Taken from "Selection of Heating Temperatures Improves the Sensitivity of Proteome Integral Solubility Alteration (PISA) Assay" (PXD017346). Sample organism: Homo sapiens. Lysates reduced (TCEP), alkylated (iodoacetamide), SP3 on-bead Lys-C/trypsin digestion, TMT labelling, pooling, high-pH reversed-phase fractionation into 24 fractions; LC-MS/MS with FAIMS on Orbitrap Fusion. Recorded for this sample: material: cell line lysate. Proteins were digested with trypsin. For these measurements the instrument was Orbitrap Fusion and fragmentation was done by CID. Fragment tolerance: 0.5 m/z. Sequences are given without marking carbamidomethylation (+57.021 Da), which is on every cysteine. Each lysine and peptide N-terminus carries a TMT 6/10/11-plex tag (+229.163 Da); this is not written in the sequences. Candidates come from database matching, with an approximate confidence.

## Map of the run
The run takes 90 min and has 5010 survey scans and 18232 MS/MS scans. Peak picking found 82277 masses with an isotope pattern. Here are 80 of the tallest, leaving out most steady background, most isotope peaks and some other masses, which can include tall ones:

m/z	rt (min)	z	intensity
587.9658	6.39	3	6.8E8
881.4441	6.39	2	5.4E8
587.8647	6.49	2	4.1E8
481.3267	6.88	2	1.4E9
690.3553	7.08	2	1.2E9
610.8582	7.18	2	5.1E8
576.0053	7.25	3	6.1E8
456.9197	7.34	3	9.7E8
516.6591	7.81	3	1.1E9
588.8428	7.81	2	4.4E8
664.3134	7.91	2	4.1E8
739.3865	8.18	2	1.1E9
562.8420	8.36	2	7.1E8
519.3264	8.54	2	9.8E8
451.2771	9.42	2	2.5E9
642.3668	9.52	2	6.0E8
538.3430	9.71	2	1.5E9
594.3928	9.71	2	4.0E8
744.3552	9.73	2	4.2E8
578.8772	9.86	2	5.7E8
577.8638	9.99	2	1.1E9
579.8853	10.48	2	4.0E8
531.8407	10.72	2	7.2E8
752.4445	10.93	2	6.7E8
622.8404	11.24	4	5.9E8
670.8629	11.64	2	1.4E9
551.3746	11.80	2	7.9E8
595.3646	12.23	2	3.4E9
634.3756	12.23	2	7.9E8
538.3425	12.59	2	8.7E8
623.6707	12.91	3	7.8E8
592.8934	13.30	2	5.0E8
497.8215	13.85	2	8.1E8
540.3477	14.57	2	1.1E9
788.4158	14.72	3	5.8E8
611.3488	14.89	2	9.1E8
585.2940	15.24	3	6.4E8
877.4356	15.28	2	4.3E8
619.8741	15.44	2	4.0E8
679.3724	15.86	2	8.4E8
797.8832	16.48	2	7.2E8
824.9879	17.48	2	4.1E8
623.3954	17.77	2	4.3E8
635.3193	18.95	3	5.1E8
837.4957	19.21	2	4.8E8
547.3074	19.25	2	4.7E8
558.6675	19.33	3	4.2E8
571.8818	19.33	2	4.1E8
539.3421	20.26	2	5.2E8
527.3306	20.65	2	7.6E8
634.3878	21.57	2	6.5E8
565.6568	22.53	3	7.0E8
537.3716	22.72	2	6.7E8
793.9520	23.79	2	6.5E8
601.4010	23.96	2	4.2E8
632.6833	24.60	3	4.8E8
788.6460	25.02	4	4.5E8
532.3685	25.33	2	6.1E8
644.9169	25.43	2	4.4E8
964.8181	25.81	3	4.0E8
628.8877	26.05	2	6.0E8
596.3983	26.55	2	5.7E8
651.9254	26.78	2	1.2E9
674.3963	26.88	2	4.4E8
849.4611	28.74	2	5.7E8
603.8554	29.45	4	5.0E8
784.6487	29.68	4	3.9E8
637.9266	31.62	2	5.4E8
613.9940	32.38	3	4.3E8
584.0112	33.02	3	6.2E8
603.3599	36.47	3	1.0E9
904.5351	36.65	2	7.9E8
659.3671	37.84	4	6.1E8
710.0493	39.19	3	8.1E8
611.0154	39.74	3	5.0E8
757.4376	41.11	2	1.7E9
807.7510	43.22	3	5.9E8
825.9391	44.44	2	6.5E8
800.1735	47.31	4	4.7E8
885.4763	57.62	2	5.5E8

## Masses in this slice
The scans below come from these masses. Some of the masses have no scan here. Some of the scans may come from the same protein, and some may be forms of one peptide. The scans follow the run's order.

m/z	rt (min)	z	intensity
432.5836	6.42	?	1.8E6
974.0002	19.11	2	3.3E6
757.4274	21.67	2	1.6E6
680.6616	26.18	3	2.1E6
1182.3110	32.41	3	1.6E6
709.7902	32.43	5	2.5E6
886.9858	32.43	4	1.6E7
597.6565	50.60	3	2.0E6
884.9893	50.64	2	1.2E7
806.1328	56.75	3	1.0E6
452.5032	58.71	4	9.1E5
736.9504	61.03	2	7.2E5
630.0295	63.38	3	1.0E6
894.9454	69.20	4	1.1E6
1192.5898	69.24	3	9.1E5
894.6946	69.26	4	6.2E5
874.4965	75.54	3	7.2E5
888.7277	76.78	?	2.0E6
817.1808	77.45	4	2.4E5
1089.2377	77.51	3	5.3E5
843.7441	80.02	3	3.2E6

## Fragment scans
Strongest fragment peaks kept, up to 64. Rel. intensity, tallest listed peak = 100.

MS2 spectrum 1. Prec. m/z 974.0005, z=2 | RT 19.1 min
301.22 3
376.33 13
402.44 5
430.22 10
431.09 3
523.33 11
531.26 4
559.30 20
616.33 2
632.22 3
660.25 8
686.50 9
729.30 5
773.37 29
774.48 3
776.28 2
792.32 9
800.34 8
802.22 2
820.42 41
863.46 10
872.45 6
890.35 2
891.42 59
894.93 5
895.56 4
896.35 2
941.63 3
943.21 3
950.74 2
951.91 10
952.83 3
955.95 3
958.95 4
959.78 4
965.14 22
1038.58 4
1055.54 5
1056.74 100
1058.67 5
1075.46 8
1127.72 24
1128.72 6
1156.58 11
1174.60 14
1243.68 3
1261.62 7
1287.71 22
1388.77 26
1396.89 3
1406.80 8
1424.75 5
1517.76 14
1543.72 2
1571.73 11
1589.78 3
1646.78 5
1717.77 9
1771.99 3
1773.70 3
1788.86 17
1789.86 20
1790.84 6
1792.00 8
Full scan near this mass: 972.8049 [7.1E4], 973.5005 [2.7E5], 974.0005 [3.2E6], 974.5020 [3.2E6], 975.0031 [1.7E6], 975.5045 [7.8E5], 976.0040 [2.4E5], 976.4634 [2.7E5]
Labelled peaks: 376.33 -> y1 +K, 523.33 -> y2 +F, 686.50 -> y3 +Y, 773.37 -> y4 +S, 872.45 -> y5 +V, 1056.74 -> y7 +PS, 1127.72 -> y8 +A, 1287.71 -> y9 +C, 1388.77 -> y10 +T, 1517.76 -> y11 +E, 1646.78 -> y12 +E, 301.22 -> b1 +A, 430.22 -> b2 +E, 559.30 -> b3 +E, 660.25 -> b4 +T, 820.42 -> b5 +C, 891.42 -> b6 +A, 1075.46 -> b8 +PS, 1174.60 -> b9 +V, 1261.62 -> b10 +S, 1424.75 -> b11 +Y, 1571.73 -> b12 +F, 941.63 -> y6-H2O, 1038.58 -> y7-H2O, 1156.58 -> b9-H2O, 1243.68 -> b10-H2O, 1406.80 -> b11-H2O, 531.26 -> a3, 792.32 -> a5, 863.46 -> a6, 1543.72 -> a12, 965.14 -> p-H2O++, 431.09 -> b2 isotope, 774.48 -> y4 isotope, 1128.72 -> y8 isotope
Ranked matches:
1. AEETCAPSVSYFK (99%)
Source protein: G1/S-specific cyclin-D1 (CCND1, P24385)

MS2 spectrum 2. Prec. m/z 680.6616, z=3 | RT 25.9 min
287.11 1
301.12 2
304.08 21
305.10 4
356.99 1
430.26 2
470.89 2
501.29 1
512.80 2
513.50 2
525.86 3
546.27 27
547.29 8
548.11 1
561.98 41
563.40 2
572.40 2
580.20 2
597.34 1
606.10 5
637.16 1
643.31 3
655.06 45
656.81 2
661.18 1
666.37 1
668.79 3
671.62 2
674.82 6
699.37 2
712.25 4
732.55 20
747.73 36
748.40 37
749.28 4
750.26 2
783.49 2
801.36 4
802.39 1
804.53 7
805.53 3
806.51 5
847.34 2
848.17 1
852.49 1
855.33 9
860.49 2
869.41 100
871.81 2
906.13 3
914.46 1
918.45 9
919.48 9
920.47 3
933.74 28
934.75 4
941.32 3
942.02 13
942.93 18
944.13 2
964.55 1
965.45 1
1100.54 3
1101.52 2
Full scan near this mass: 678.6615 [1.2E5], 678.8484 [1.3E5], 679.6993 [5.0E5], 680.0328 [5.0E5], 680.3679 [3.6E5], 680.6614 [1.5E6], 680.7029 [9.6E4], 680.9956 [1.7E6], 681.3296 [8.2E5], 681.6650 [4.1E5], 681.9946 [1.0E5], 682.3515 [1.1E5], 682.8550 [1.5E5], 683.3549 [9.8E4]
Labelled peaks: 304.08 -> y2 +ER, 546.27 -> y4 +LE, 732.55 -> y6 +AD, 869.41 -> y7 +D[Cation:Na], 699.37 -> y13++, 430.26 -> b2 +AE, 572.40 -> b4 +AA, 801.36 -> b7 +ASA, 1100.54 -> b10 +LAD, 655.06 -> b12++ +AD[Cation:Na], 747.73 -> b14++ +AD, 804.53 -> b15++ +L, 933.74 -> b17++ +EE, 674.82 -> p-H2O+++, 547.29 -> y4 isotope, 802.39 -> b7 isotope, 1101.52 -> b10 isotope
Ranked matches:
1. AEAAASALADADADLEER + a sodium ion in place of a proton (+21.982 Da) (site open) (90%)
Source protein: Charged multivesicular body protein 2a (CHMP2A, O43633)

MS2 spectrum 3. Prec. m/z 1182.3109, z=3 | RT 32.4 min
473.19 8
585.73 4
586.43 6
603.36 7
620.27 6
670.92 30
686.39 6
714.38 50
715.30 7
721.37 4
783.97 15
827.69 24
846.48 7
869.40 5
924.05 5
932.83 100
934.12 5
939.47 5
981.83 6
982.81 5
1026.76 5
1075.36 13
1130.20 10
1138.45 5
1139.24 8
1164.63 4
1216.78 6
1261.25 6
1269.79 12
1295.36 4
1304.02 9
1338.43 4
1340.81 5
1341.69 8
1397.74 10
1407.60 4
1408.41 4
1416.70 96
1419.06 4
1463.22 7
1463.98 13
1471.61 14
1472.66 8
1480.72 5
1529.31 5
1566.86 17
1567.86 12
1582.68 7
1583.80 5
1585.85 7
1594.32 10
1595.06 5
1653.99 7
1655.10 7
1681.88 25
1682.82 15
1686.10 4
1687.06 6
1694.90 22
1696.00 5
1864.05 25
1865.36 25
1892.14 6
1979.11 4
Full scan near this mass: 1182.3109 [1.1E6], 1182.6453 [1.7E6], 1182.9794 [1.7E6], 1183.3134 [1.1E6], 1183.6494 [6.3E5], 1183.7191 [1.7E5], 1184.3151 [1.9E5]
Labelled peaks: 620.27 -> y3 +MLK, 846.48 -> y5 +PE, 1340.81 -> y9, 670.92 -> y9++, 1566.86 -> y11 +PE, 783.97 -> y11++, 1653.99 -> y12 +S, 827.69 -> y12++, 1864.05 -> y14 +PI, 932.83 -> y14++, 1216.78 -> y20++, 1304.02 -> y22++ +SS, 1416.70 -> y24++ +PQ, 1594.32 -> y27++ +NLQ, 473.19 -> b2 +EN, 586.43 -> b3 +L, 714.38 -> b4 +Q, 939.47 -> b6 +PQ, 1269.79 -> b10, 1397.74 -> b11 +Q, 1582.68 -> b13 +GQ, 1681.88 -> b14 +V, 1892.14 -> b16 +PI, 1979.11 -> b17 +S, 1463.22 -> b25++, 603.36 -> y3-NH3, 686.39 -> a4, 1341.69 -> b23-NH3++ or b23-H2O++, 1471.61 -> y25-H2O++ or y25-NH3++, 715.30 -> b4 isotope, 1567.86 -> y11 isotope, 1583.80 -> b13 isotope, 1655.10 -> y12 isotope, 1682.82 -> b14 isotope
Ranked matches:
1. ENLQPQSSGVQGQVPISPEPLQRPEMLK (99%)
Source protein: CUE domain-containing protein 2 (CUEDC2, Q9H467)

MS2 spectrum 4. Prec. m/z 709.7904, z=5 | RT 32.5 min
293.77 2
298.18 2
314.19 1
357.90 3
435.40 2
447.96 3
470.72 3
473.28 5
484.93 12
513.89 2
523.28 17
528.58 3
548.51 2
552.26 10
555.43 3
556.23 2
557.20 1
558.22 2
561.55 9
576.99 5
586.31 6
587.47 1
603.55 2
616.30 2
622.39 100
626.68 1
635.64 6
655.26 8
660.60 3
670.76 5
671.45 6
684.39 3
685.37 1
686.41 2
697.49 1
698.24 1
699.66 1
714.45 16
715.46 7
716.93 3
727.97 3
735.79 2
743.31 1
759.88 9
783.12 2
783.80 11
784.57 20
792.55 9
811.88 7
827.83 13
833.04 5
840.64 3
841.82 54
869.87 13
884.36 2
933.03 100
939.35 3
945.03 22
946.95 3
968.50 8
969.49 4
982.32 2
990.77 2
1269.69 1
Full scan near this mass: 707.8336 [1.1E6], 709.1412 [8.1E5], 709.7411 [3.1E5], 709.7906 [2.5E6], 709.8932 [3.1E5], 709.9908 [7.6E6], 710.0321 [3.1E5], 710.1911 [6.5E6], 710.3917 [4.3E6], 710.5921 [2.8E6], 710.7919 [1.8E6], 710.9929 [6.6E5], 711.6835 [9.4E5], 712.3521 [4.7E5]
The same neutral mass as scan 3, in a different charge state and at about the same time. Shared peaks include scan 3's b2, b3, b4, y12++ and y14++.
Labelled peaks: 827.83 -> y12++, 933.03 -> y14++ +PI, 655.26 -> y15+++ +V, 716.93 -> y17+++ +GQ, 759.88 -> y18+++ +Q, 869.87 -> y22+++, 473.28 -> b2 +EN, 586.31 -> b3 +L, 714.45 -> b4 +Q, 841.82 -> b14++, 686.41 -> a4, 622.39 -> y14+++ or y8++, 587.47 -> b3 isotope, 715.46 -> b4 isotope
Ranked matches:
1. ENLQPQSSGVQGQVPISPEPLQRPEMLK (99%)
Source protein: CUE domain-containing protein 2 (CUEDC2, Q9H467)

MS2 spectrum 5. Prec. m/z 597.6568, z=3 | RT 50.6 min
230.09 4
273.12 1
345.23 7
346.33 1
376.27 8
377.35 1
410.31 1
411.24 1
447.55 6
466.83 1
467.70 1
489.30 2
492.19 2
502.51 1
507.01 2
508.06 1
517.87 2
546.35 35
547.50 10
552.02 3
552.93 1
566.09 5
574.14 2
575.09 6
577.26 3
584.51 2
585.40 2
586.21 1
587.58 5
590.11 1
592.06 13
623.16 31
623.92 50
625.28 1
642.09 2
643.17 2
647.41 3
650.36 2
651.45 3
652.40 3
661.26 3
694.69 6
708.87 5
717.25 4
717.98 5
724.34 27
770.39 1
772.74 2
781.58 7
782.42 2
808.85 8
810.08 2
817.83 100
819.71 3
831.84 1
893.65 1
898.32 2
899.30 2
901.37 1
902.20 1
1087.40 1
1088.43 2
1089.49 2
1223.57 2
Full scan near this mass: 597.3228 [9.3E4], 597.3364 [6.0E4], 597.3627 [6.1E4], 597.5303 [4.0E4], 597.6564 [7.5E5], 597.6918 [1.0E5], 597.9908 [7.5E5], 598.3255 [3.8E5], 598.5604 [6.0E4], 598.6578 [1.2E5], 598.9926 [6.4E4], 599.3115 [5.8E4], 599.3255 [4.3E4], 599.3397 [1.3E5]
Labelled peaks: 376.27 -> y1 +K, 546.35 -> y3 +GL, 447.55 -> y6++ +PLD[Cation:Na], 724.34 -> y10++, 345.23 -> b1 +D, 898.32 -> b5, 623.16 -> b3 or b8++, 592.06 -> p-H2O+++, 377.35 -> y1 isotope, 547.50 -> y3 isotope
Ranked matches:
1. DFMFQPLDGLK and a sodium ion in place of a proton (+21.982 Da), position not fixed by the fragments (90%)
Source protein: Disks large-associated protein 5 (DLGAP5, Q15398)

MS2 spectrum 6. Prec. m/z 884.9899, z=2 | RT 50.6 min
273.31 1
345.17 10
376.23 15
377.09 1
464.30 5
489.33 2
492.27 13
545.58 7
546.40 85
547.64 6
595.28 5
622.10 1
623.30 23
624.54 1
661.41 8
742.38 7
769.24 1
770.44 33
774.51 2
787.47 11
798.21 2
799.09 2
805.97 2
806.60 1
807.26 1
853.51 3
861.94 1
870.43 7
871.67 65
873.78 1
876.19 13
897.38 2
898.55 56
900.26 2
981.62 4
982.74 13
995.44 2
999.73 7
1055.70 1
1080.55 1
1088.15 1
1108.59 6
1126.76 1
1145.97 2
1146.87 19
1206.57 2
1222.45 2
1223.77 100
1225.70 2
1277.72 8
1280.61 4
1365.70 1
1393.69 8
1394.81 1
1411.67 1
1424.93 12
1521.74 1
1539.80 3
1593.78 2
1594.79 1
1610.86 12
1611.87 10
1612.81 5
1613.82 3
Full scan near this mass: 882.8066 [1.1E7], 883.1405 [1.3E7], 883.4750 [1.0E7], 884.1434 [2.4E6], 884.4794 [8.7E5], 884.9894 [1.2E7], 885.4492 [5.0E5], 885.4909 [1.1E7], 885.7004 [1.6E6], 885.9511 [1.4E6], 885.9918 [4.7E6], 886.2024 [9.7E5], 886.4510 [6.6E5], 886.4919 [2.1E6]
Against scan 5, this peptide measures about 21.98 Da lighter. Recurring here: scan 5's b1, b5, y1 and y3.
Labelled peaks: 376.23 -> y1 +K, 489.33 -> y2 +L, 546.40 -> y3 +G, 661.41 -> y4 +D, 774.51 -> y5 +L, 871.67 -> y6 +P, 999.73 -> y7 +Q, 1146.87 -> y8 +F, 1277.72 -> y9 +M, 1424.93 -> y10 +F, 345.17 -> b1 +D, 492.27 -> b2 +F, 623.30 -> b3 +M, 770.44 -> b4 +F, 898.55 -> b5 +Q, 1108.59 -> b7 +PL, 1223.77 -> b8 +D, 1280.61 -> b9 +G, 1393.69 -> b10 +L, 853.51 -> y6-H2O, 981.62 -> y7-H2O, 1206.57 -> b8-NH3, 464.30 -> a2, 595.28 -> a3, 742.38 -> a4, 870.43 -> a5, 876.19 -> p-H2O++, 377.09 -> y1 isotope, 1394.81 -> b10 isotope
Ranked matches:
1. DFMFQPLDGLK (99%)
Source protein: Disks large-associated protein 5 (DLGAP5, Q15398)

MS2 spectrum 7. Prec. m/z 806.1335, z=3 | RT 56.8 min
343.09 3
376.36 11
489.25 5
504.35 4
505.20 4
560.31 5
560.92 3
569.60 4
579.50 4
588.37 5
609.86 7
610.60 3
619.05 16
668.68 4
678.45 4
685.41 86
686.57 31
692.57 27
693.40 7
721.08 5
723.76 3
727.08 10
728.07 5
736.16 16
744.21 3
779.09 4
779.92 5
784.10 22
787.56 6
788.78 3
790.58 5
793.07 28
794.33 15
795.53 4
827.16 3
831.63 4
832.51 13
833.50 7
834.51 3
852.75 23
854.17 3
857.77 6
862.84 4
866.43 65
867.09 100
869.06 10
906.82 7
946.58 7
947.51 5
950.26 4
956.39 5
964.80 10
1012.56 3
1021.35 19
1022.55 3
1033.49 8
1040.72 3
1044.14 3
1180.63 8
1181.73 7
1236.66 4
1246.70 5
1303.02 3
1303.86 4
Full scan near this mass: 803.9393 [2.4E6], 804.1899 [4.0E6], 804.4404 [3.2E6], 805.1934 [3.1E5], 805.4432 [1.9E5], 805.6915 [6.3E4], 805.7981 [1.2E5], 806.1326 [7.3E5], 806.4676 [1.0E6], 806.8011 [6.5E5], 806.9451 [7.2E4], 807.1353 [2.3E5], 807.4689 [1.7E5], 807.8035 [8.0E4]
Labelled peaks: 376.36 -> y1 +K, 489.25 -> y2 +I, 588.37 -> y3 +V, 685.41 -> y4 +P, 832.51 -> y5 +F, 946.58 -> y6 +N, 1180.63 -> y8 +FS, 862.84 -> y13++, 1236.66 -> b9, 619.05 -> b9++, 736.16 -> b11++ +FS, 793.07 -> b12++ +N, 866.43 -> b13++ +F, 964.80 -> b15++ +PV, 1021.35 -> b16++ +I, 727.08 -> b11-H2O++, 784.10 -> b12-H2O++, 692.57 -> b10++ or b4, 686.57 -> y4 isotope, 833.50 -> y5 isotope, 947.51 -> y6 isotope, 1181.73 -> y8 isotope
Ranked matches:
1. LVHLPSCTVFSNFPVIK (99%)
Source protein: U3 small nucleolar RNA-associated protein 18 homolog (UTP18, Q9Y5J1)

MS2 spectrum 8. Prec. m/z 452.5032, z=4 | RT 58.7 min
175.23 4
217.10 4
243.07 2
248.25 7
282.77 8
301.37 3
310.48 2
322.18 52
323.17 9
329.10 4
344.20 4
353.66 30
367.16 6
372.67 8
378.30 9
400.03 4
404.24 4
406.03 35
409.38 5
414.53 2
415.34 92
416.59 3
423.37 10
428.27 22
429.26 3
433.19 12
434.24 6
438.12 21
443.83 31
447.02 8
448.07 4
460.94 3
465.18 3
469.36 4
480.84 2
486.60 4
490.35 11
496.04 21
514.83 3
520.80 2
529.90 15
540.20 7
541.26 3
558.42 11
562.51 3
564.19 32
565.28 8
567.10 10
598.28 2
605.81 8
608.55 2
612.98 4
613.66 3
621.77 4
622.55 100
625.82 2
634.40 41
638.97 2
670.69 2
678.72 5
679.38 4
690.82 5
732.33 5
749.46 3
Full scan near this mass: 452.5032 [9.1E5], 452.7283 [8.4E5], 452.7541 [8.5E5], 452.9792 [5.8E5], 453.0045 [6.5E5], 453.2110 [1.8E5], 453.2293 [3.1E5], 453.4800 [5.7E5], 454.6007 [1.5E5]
Labelled peaks: 175.23 -> y1 +R, 329.10 -> y3 +PG, 598.28 -> y5 +LR, 433.19 -> y7++ +HE, 529.90 -> y9++ +HG, 353.66 -> y9+++, 415.34 -> y11+++ +AL, 749.46 -> b5, 443.83 -> b6++ +H, 605.81 -> b9++ +GHE
Ranked matches:
1. AIEALHGHELRPGR, carrying a sodium ion in place of a proton (+21.982 Da) at an undetermined site (90%)
Source protein: RNA-binding protein 14 (RBM14, Q96PK6)

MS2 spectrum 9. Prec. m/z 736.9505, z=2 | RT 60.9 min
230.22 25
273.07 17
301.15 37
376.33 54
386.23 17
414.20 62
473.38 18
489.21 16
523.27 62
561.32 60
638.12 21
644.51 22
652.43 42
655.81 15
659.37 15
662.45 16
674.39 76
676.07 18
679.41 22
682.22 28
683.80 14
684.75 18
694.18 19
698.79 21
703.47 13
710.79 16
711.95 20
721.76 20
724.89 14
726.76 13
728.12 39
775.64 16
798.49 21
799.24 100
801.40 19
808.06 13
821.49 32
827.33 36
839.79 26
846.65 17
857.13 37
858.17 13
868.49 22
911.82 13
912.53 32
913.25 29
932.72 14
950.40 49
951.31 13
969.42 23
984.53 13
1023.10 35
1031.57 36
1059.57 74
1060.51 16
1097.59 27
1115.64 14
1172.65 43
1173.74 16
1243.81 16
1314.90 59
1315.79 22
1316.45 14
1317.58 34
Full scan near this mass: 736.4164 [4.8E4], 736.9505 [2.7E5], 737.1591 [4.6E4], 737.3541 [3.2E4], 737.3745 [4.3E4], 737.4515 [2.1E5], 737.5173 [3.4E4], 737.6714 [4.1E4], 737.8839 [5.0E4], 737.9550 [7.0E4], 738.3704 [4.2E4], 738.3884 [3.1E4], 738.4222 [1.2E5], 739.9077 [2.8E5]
Labelled peaks: 376.33 -> y1 +K, 523.27 -> y2 +F, 652.43 -> y3 +E, 799.24 -> y4 +F, 912.53 -> y5 +L, 1059.57 -> y6 +F, 1172.65 -> y7 +I, 301.15 -> b1 +A, 414.20 -> b2 +I, 561.32 -> b3 +F, 674.39 -> b4 +L, 821.49 -> b5 +F, 950.40 -> b6 +E, 1097.59 -> b7 +F, 386.23 -> a2, 728.12 -> p-H2O++, 951.31 -> b6 isotope, 1060.51 -> y6 isotope, 1173.74 -> y7 isotope
Ranked matches:
1. AIFLFEFK (99%)
Source protein: Histone-lysine N-methyltransferase SETMAR (SETMAR, Q53H47)

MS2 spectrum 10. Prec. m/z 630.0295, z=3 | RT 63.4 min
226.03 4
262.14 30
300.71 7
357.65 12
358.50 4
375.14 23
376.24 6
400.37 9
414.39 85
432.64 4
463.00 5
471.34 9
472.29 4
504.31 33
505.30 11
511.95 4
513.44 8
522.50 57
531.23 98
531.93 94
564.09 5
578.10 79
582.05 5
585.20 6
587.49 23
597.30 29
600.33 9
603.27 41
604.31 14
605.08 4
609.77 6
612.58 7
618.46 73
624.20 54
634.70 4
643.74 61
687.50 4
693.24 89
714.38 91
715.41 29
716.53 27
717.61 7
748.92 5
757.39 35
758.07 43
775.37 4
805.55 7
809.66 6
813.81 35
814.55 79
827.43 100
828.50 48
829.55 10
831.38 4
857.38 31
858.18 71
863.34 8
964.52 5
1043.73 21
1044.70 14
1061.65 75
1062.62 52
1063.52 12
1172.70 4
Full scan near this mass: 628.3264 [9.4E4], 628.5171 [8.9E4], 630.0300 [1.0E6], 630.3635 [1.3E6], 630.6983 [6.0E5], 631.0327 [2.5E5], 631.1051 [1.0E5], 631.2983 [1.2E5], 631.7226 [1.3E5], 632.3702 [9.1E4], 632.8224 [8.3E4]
Labelled peaks: 262.14 -> y2 +SR, 375.14 -> y3 +L, 504.31 -> y4 +E, 603.27 -> y5 +V, 863.34 -> y7 +FL, 964.52 -> y8 +T, 1061.65 -> y9 +P, 531.23 -> y9++, 471.34 -> b3 +AAV, 600.33 -> b4 +E, 714.38 -> b5 +N, 357.65 -> b5++, 827.43 -> b6 +L, 463.00 -> b7++ +P, 513.44 -> b8++ +T, 1172.70 -> b9 +F, 643.74 -> b10++ +L, 693.24 -> b11++ +V, 757.39 -> b12++ +E, 813.81 -> b13++ +L, 857.38 -> b14++ +S, 624.20 -> p-H2O+++, 376.24 -> y3 isotope, 505.30 -> y4 isotope, 604.31 -> y5 isotope, 715.41 -> b5 isotope, 828.50 -> b6 isotope, 1062.62 -> y9 isotope
Ranked matches:
1. AAVENLPTFLVELSR (99%)
Source protein: Importin subunit beta-1 (KPNB1, Q14974)

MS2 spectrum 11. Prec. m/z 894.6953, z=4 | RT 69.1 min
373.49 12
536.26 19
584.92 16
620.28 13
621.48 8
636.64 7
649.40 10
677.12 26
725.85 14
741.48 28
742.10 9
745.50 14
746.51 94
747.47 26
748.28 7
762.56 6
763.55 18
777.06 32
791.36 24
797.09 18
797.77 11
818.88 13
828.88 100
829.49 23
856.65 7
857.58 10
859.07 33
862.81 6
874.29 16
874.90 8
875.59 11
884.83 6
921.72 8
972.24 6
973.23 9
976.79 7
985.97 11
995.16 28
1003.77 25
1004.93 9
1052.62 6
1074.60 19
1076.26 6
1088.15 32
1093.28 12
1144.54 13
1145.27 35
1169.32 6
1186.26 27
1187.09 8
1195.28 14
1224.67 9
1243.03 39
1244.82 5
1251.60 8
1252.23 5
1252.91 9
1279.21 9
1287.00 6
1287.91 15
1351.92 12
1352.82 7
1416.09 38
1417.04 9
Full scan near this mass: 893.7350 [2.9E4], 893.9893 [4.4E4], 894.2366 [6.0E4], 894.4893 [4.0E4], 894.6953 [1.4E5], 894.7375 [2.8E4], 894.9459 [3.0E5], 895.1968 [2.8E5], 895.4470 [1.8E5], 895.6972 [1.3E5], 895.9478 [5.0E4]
Labelled peaks: 536.26 -> y2 +CK, 649.40 -> y3 +I, 746.51 -> y4 +P, 874.29 -> y5 +Q, 1074.60 -> y7 +AE, 1169.32 -> y17++, 584.92 -> b8++, 620.28 -> b9++ +A, 677.12 -> b10++ +L, 741.48 -> b11++ +E, 777.06 -> b12++ +A, 921.72 -> b14++ +CE, 995.16 -> b15++ +F, 1088.15 -> b16++ +W, 1144.54 -> b17++ +L, 1195.28 -> b18++ +T, 1251.60 -> b19++ +L, 1287.00 -> b20++ +A, 1351.92 -> b21++ +E, 1416.09 -> b22++ +Q, 1052.62 -> b7-NH3, 985.97 -> b15-H2O++, 1186.26 -> b18-H2O++, 1003.77 -> y6 or y14-H2O++, 1243.03 -> b19-H2O++ or b19-NH3++, 747.47 -> y4 isotope
Ranked matches:
1. TQDHDENVALEACEFWLTLAEQPICK (99%)
Source protein: Transportin-2 (TNPO2, O14787)

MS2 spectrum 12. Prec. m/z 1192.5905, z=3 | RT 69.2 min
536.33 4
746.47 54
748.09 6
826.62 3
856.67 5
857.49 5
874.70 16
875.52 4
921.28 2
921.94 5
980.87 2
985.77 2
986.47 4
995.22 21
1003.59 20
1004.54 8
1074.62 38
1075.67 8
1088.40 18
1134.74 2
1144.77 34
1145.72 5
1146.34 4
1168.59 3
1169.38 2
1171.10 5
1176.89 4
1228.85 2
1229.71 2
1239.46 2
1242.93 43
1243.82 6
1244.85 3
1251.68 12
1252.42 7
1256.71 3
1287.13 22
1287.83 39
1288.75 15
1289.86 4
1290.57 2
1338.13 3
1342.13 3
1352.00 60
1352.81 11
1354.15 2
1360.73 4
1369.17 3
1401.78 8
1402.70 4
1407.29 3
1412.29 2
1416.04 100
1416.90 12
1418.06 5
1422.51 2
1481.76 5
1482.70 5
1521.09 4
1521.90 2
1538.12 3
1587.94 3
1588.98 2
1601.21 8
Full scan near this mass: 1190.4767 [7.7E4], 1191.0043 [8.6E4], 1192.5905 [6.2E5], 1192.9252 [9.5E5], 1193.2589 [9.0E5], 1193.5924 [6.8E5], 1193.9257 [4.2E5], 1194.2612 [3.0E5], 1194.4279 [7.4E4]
Same neutral mass as scan 11, at another charge and at about the same time. Shared peaks include that scan's b19++, b20++, b21++, b22++, y2, y4, y5 and y7.
Labelled peaks: 536.33 -> y2 +CK, 746.47 -> y4 +PI, 874.70 -> y5 +Q, 1003.59 -> y6 +E, 1074.62 -> y7 +A, 1288.75 -> y9 +TL, 1401.78 -> y10 +L, 1587.94 -> y11 +W, 1168.59 -> b8, 1481.76 -> b11 +ALE, 995.22 -> b15++, 1088.40 -> b16++ +W, 1144.77 -> b17++ +L, 1251.68 -> b19++ +TL, 1287.13 -> b20++ +A, 1352.00 -> b21++ +E, 1416.04 -> b22++ +Q, 875.52 -> y5 isotope, 1004.54 -> y6 isotope, 1075.67 -> y7 isotope, 1289.86 -> y9 isotope, 1402.70 -> y10 isotope, 1482.70 -> b11 isotope, 1588.98 -> y11 isotope
Ranked matches:
1. TQDHDENVALEACEFWLTLAEQPICK (99%)
Source protein: Transportin-2 (TNPO2, O14787)

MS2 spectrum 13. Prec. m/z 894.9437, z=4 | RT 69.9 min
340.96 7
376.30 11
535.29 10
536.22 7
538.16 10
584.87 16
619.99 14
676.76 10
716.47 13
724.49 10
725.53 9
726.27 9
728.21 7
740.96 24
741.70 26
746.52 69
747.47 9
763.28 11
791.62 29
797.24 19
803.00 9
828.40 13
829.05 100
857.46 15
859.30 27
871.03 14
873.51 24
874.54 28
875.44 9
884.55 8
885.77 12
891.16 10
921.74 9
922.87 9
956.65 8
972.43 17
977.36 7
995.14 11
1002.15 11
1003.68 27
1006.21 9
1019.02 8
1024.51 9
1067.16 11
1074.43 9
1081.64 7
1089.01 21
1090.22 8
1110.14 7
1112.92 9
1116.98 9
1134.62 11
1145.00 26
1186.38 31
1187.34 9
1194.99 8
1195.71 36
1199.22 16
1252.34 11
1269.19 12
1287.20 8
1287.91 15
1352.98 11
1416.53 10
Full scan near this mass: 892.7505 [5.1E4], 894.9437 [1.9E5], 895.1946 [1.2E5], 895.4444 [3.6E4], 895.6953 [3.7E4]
Labelled peaks: 376.30 -> y1 +K, 746.52 -> y4 +PIC, 874.54 -> y5 +Q, 1003.68 -> y6 +E, 1112.92 -> y16++, 535.29 -> b7++, 584.87 -> b8++ +V, 741.70 -> b11++ +ALE, 921.74 -> b14++ +ACE, 995.14 -> b15++ +F, 1145.00 -> b17++ +WL, 1194.99 -> b18++ +T, 1287.20 -> b20++ +LA, 1186.38 -> b18-H2O++, 747.47 -> y4 isotope, 875.44 -> y5 isotope
Ranked matches:
1. TQDHDENVALEACEFWLTLAEQPICK isolated at M+1 (85%)
2. other (15%)
Source protein: Transportin-2 (TNPO2, O14787)

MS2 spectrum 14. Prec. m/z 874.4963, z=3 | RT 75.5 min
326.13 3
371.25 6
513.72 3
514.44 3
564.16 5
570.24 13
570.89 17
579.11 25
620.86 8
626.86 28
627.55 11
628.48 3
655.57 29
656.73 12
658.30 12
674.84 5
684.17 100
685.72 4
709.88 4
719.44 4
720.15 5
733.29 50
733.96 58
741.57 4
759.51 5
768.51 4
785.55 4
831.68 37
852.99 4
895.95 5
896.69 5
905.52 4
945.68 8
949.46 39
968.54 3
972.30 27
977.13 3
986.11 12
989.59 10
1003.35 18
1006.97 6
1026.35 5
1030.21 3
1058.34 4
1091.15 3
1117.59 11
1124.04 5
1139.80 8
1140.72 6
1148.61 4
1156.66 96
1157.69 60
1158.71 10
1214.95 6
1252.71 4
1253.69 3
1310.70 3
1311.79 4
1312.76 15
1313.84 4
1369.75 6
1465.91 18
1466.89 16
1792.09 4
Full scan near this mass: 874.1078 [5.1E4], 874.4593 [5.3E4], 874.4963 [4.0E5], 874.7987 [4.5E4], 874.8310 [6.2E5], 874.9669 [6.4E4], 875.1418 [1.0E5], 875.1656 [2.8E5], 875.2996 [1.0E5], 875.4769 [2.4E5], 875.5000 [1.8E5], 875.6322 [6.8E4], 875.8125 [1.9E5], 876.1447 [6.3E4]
Labelled peaks: 371.25 -> y3 +PVR, 831.68 -> y7, 1156.66 -> y10 +PDL, 579.11 -> y10++, 1312.76 -> y12 +GV, 1369.75 -> y13 +G, 685.72 -> y13++, 658.30 -> b4, 759.51 -> b5 +T, 1139.80 -> b9, 1252.71 -> b10 +L, 626.86 -> b10++, 655.57 -> b11++ +G, 684.17 -> b12++ +G, 1465.91 -> b13 +V, 1030.21 -> y20-H2O++, 741.57 -> b5-H2O, 733.29 -> b13++ or y14-H2O++, 1117.59 -> b20-H2O++ or b20-NH3++, 1140.72 -> b9 isotope, 1157.69 -> y10 isotope, 1253.69 -> b10 isotope, 1313.84 -> y12 isotope, 1466.89 -> b13 isotope
Ranked matches:
1. SLDLTGPLLLGGVPDLPESFPVR (99%)
Source protein: Cadherin EGF LAG seven-pass G-type receptor 2 (CELSR2, Q9HCU4)

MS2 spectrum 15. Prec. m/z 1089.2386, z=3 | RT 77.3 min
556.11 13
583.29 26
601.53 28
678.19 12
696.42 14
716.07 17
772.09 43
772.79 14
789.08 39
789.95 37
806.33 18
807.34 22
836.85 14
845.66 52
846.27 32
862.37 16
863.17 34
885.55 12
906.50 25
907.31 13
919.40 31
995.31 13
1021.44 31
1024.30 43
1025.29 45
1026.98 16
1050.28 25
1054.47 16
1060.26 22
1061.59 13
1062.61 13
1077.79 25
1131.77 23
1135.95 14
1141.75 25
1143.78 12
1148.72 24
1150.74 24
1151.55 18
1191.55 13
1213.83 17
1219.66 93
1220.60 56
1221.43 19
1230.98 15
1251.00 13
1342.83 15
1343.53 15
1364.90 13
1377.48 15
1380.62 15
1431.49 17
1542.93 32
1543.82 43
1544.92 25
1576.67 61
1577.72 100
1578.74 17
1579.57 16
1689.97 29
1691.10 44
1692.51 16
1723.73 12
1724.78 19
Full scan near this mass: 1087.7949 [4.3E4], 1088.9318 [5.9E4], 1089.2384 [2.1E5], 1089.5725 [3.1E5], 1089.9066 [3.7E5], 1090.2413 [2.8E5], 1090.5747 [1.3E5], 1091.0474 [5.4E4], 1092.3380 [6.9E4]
Labelled peaks: 583.29 -> y5, 696.42 -> y6 +L, 906.50 -> y8 +PI, 1021.44 -> y9 +D, 1150.74 -> y10 +E, 1380.62 -> y12 +TE, 1576.67 -> y14 +PV, 789.08 -> y14++, 1723.73 -> y15 +F, 862.37 -> y15++, 919.40 -> y16++ +L, 1024.30 -> y18++ +PI, 1230.98 -> y23++, 806.33 -> b4, 1061.59 -> b7 +GPT, 1148.72 -> b8 +S, 1219.66 -> b9 +A, 1542.93 -> b12 +PIL, 772.09 -> b12++, 1689.97 -> b13 +F, 845.66 -> b13++, 907.31 -> y8 isotope, 1151.55 -> y10 isotope, 1220.60 -> b9 isotope
Ranked matches:
1. YVWQGPTSAPILFPVTEEDPILSSFSR (99%)
Source protein: Mediator of RNA polymerase II transcription subunit 13 (MED13, Q9UHV7)

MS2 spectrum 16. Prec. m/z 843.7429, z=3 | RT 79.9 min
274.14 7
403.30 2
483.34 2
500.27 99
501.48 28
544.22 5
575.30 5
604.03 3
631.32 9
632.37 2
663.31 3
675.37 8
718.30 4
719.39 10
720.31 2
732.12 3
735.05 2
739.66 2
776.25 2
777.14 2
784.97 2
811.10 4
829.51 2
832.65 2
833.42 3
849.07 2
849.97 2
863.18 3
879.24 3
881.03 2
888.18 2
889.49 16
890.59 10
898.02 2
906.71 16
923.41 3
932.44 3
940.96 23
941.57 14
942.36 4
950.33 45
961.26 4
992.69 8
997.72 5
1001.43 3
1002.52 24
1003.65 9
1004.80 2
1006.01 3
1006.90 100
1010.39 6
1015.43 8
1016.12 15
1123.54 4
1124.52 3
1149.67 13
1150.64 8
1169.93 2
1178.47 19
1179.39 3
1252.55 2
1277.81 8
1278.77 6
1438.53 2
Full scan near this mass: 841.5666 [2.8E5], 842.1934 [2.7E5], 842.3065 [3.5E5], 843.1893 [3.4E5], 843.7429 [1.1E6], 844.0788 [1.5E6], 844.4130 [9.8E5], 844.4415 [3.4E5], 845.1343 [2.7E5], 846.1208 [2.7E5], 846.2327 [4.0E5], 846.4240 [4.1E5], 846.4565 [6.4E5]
Labelled peaks: 274.14 -> y2 +VR, 500.27 -> y4 +PE, 631.32 -> y5 +M, 718.30 -> y6 +S, 833.42 -> y7 +D, 1252.55 -> y10 +CMQ, 544.22 -> b3 +SNI, 675.37 -> b4 +M, 889.49 -> b6 +TL, 1002.52 -> b7 +L, 1149.67 -> b8 +F, 1277.81 -> b9 +Q, 719.39 -> b10++ +C, 849.07 -> b12++ +MQ, 906.71 -> b13++ +D, 950.33 -> b14++ +S, 1015.43 -> b15++ +M, 1178.47 -> b18++ +PEV, 940.96 -> b14-H2O++, 1006.90 -> b15-H2O++ or b15-NH3++, 632.37 -> y5 isotope, 890.59 -> b6 isotope, 1003.65 -> b7 isotope, 1150.64 -> b8 isotope, 1278.77 -> b9 isotope
Ranked matches:
1. SNIMTLLFQCMQDSMPEVR (99%)
Source protein: Transportin-2 (TNPO2, O14787)

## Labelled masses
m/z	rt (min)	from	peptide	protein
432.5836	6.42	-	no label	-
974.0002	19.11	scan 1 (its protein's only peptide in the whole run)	AEETCAPSVSYFK	CCND1 (rests on one peptide)
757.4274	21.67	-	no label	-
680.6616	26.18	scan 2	AEAAASALADADADLEER with a sodium ion in place of a proton (+21.982 Da) (unlocalised)	CHMP2A
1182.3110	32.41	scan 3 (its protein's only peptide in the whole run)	ENLQPQSSGVQGQVPISPEPLQRPEMLK	CUEDC2 (rests on one peptide)
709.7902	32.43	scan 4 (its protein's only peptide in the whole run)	ENLQPQSSGVQGQVPISPEPLQRPEMLK	CUEDC2 (rests on one peptide)
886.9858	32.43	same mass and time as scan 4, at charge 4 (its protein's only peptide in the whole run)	ENLQPQSSGVQGQVPISPEPLQRPEMLK	CUEDC2 (rests on one peptide)
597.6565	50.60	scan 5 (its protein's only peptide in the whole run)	DFMFQPLDGLK with a sodium ion in place of a proton (+21.982 Da); the site is not settled	DLGAP5 (rests on one peptide)
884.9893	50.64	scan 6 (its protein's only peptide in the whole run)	DFMFQPLDGLK	DLGAP5 (rests on one peptide)
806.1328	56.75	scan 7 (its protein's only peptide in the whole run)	LVHLPSCTVFSNFPVIK	UTP18 (rests on one peptide)
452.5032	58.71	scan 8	AIEALHGHELRPGR, carrying a sodium ion in place of a proton (+21.982 Da) at an undetermined site	RBM14
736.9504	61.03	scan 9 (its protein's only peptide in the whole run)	AIFLFEFK	SETMAR (rests on one peptide)
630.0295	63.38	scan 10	AAVENLPTFLVELSR	KPNB1
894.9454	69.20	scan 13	TQDHDENVALEACEFWLTLAEQPICK isolated at M+1	TNPO2
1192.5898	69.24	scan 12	TQDHDENVALEACEFWLTLAEQPICK	TNPO2
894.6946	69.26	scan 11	TQDHDENVALEACEFWLTLAEQPICK	TNPO2
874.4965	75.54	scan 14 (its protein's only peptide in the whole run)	SLDLTGPLLLGGVPDLPESFPVR	CELSR2 (rests on one peptide)
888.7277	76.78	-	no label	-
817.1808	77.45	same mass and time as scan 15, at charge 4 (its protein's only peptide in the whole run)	YVWQGPTSAPILFPVTEEDPILSSFSR	MED13 (rests on one peptide)
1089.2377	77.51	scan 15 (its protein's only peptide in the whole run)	YVWQGPTSAPILFPVTEEDPILSSFSR	MED13 (rests on one peptide)
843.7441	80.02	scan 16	SNIMTLLFQCMQDSMPEVR	TNPO2

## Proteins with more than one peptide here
- Scans 11, 12, 13 and 16: 2 peptides of Transportin-2 (TNPO2, O14787). These scans cover residues 263-288 and 663-681 of its 897 residues.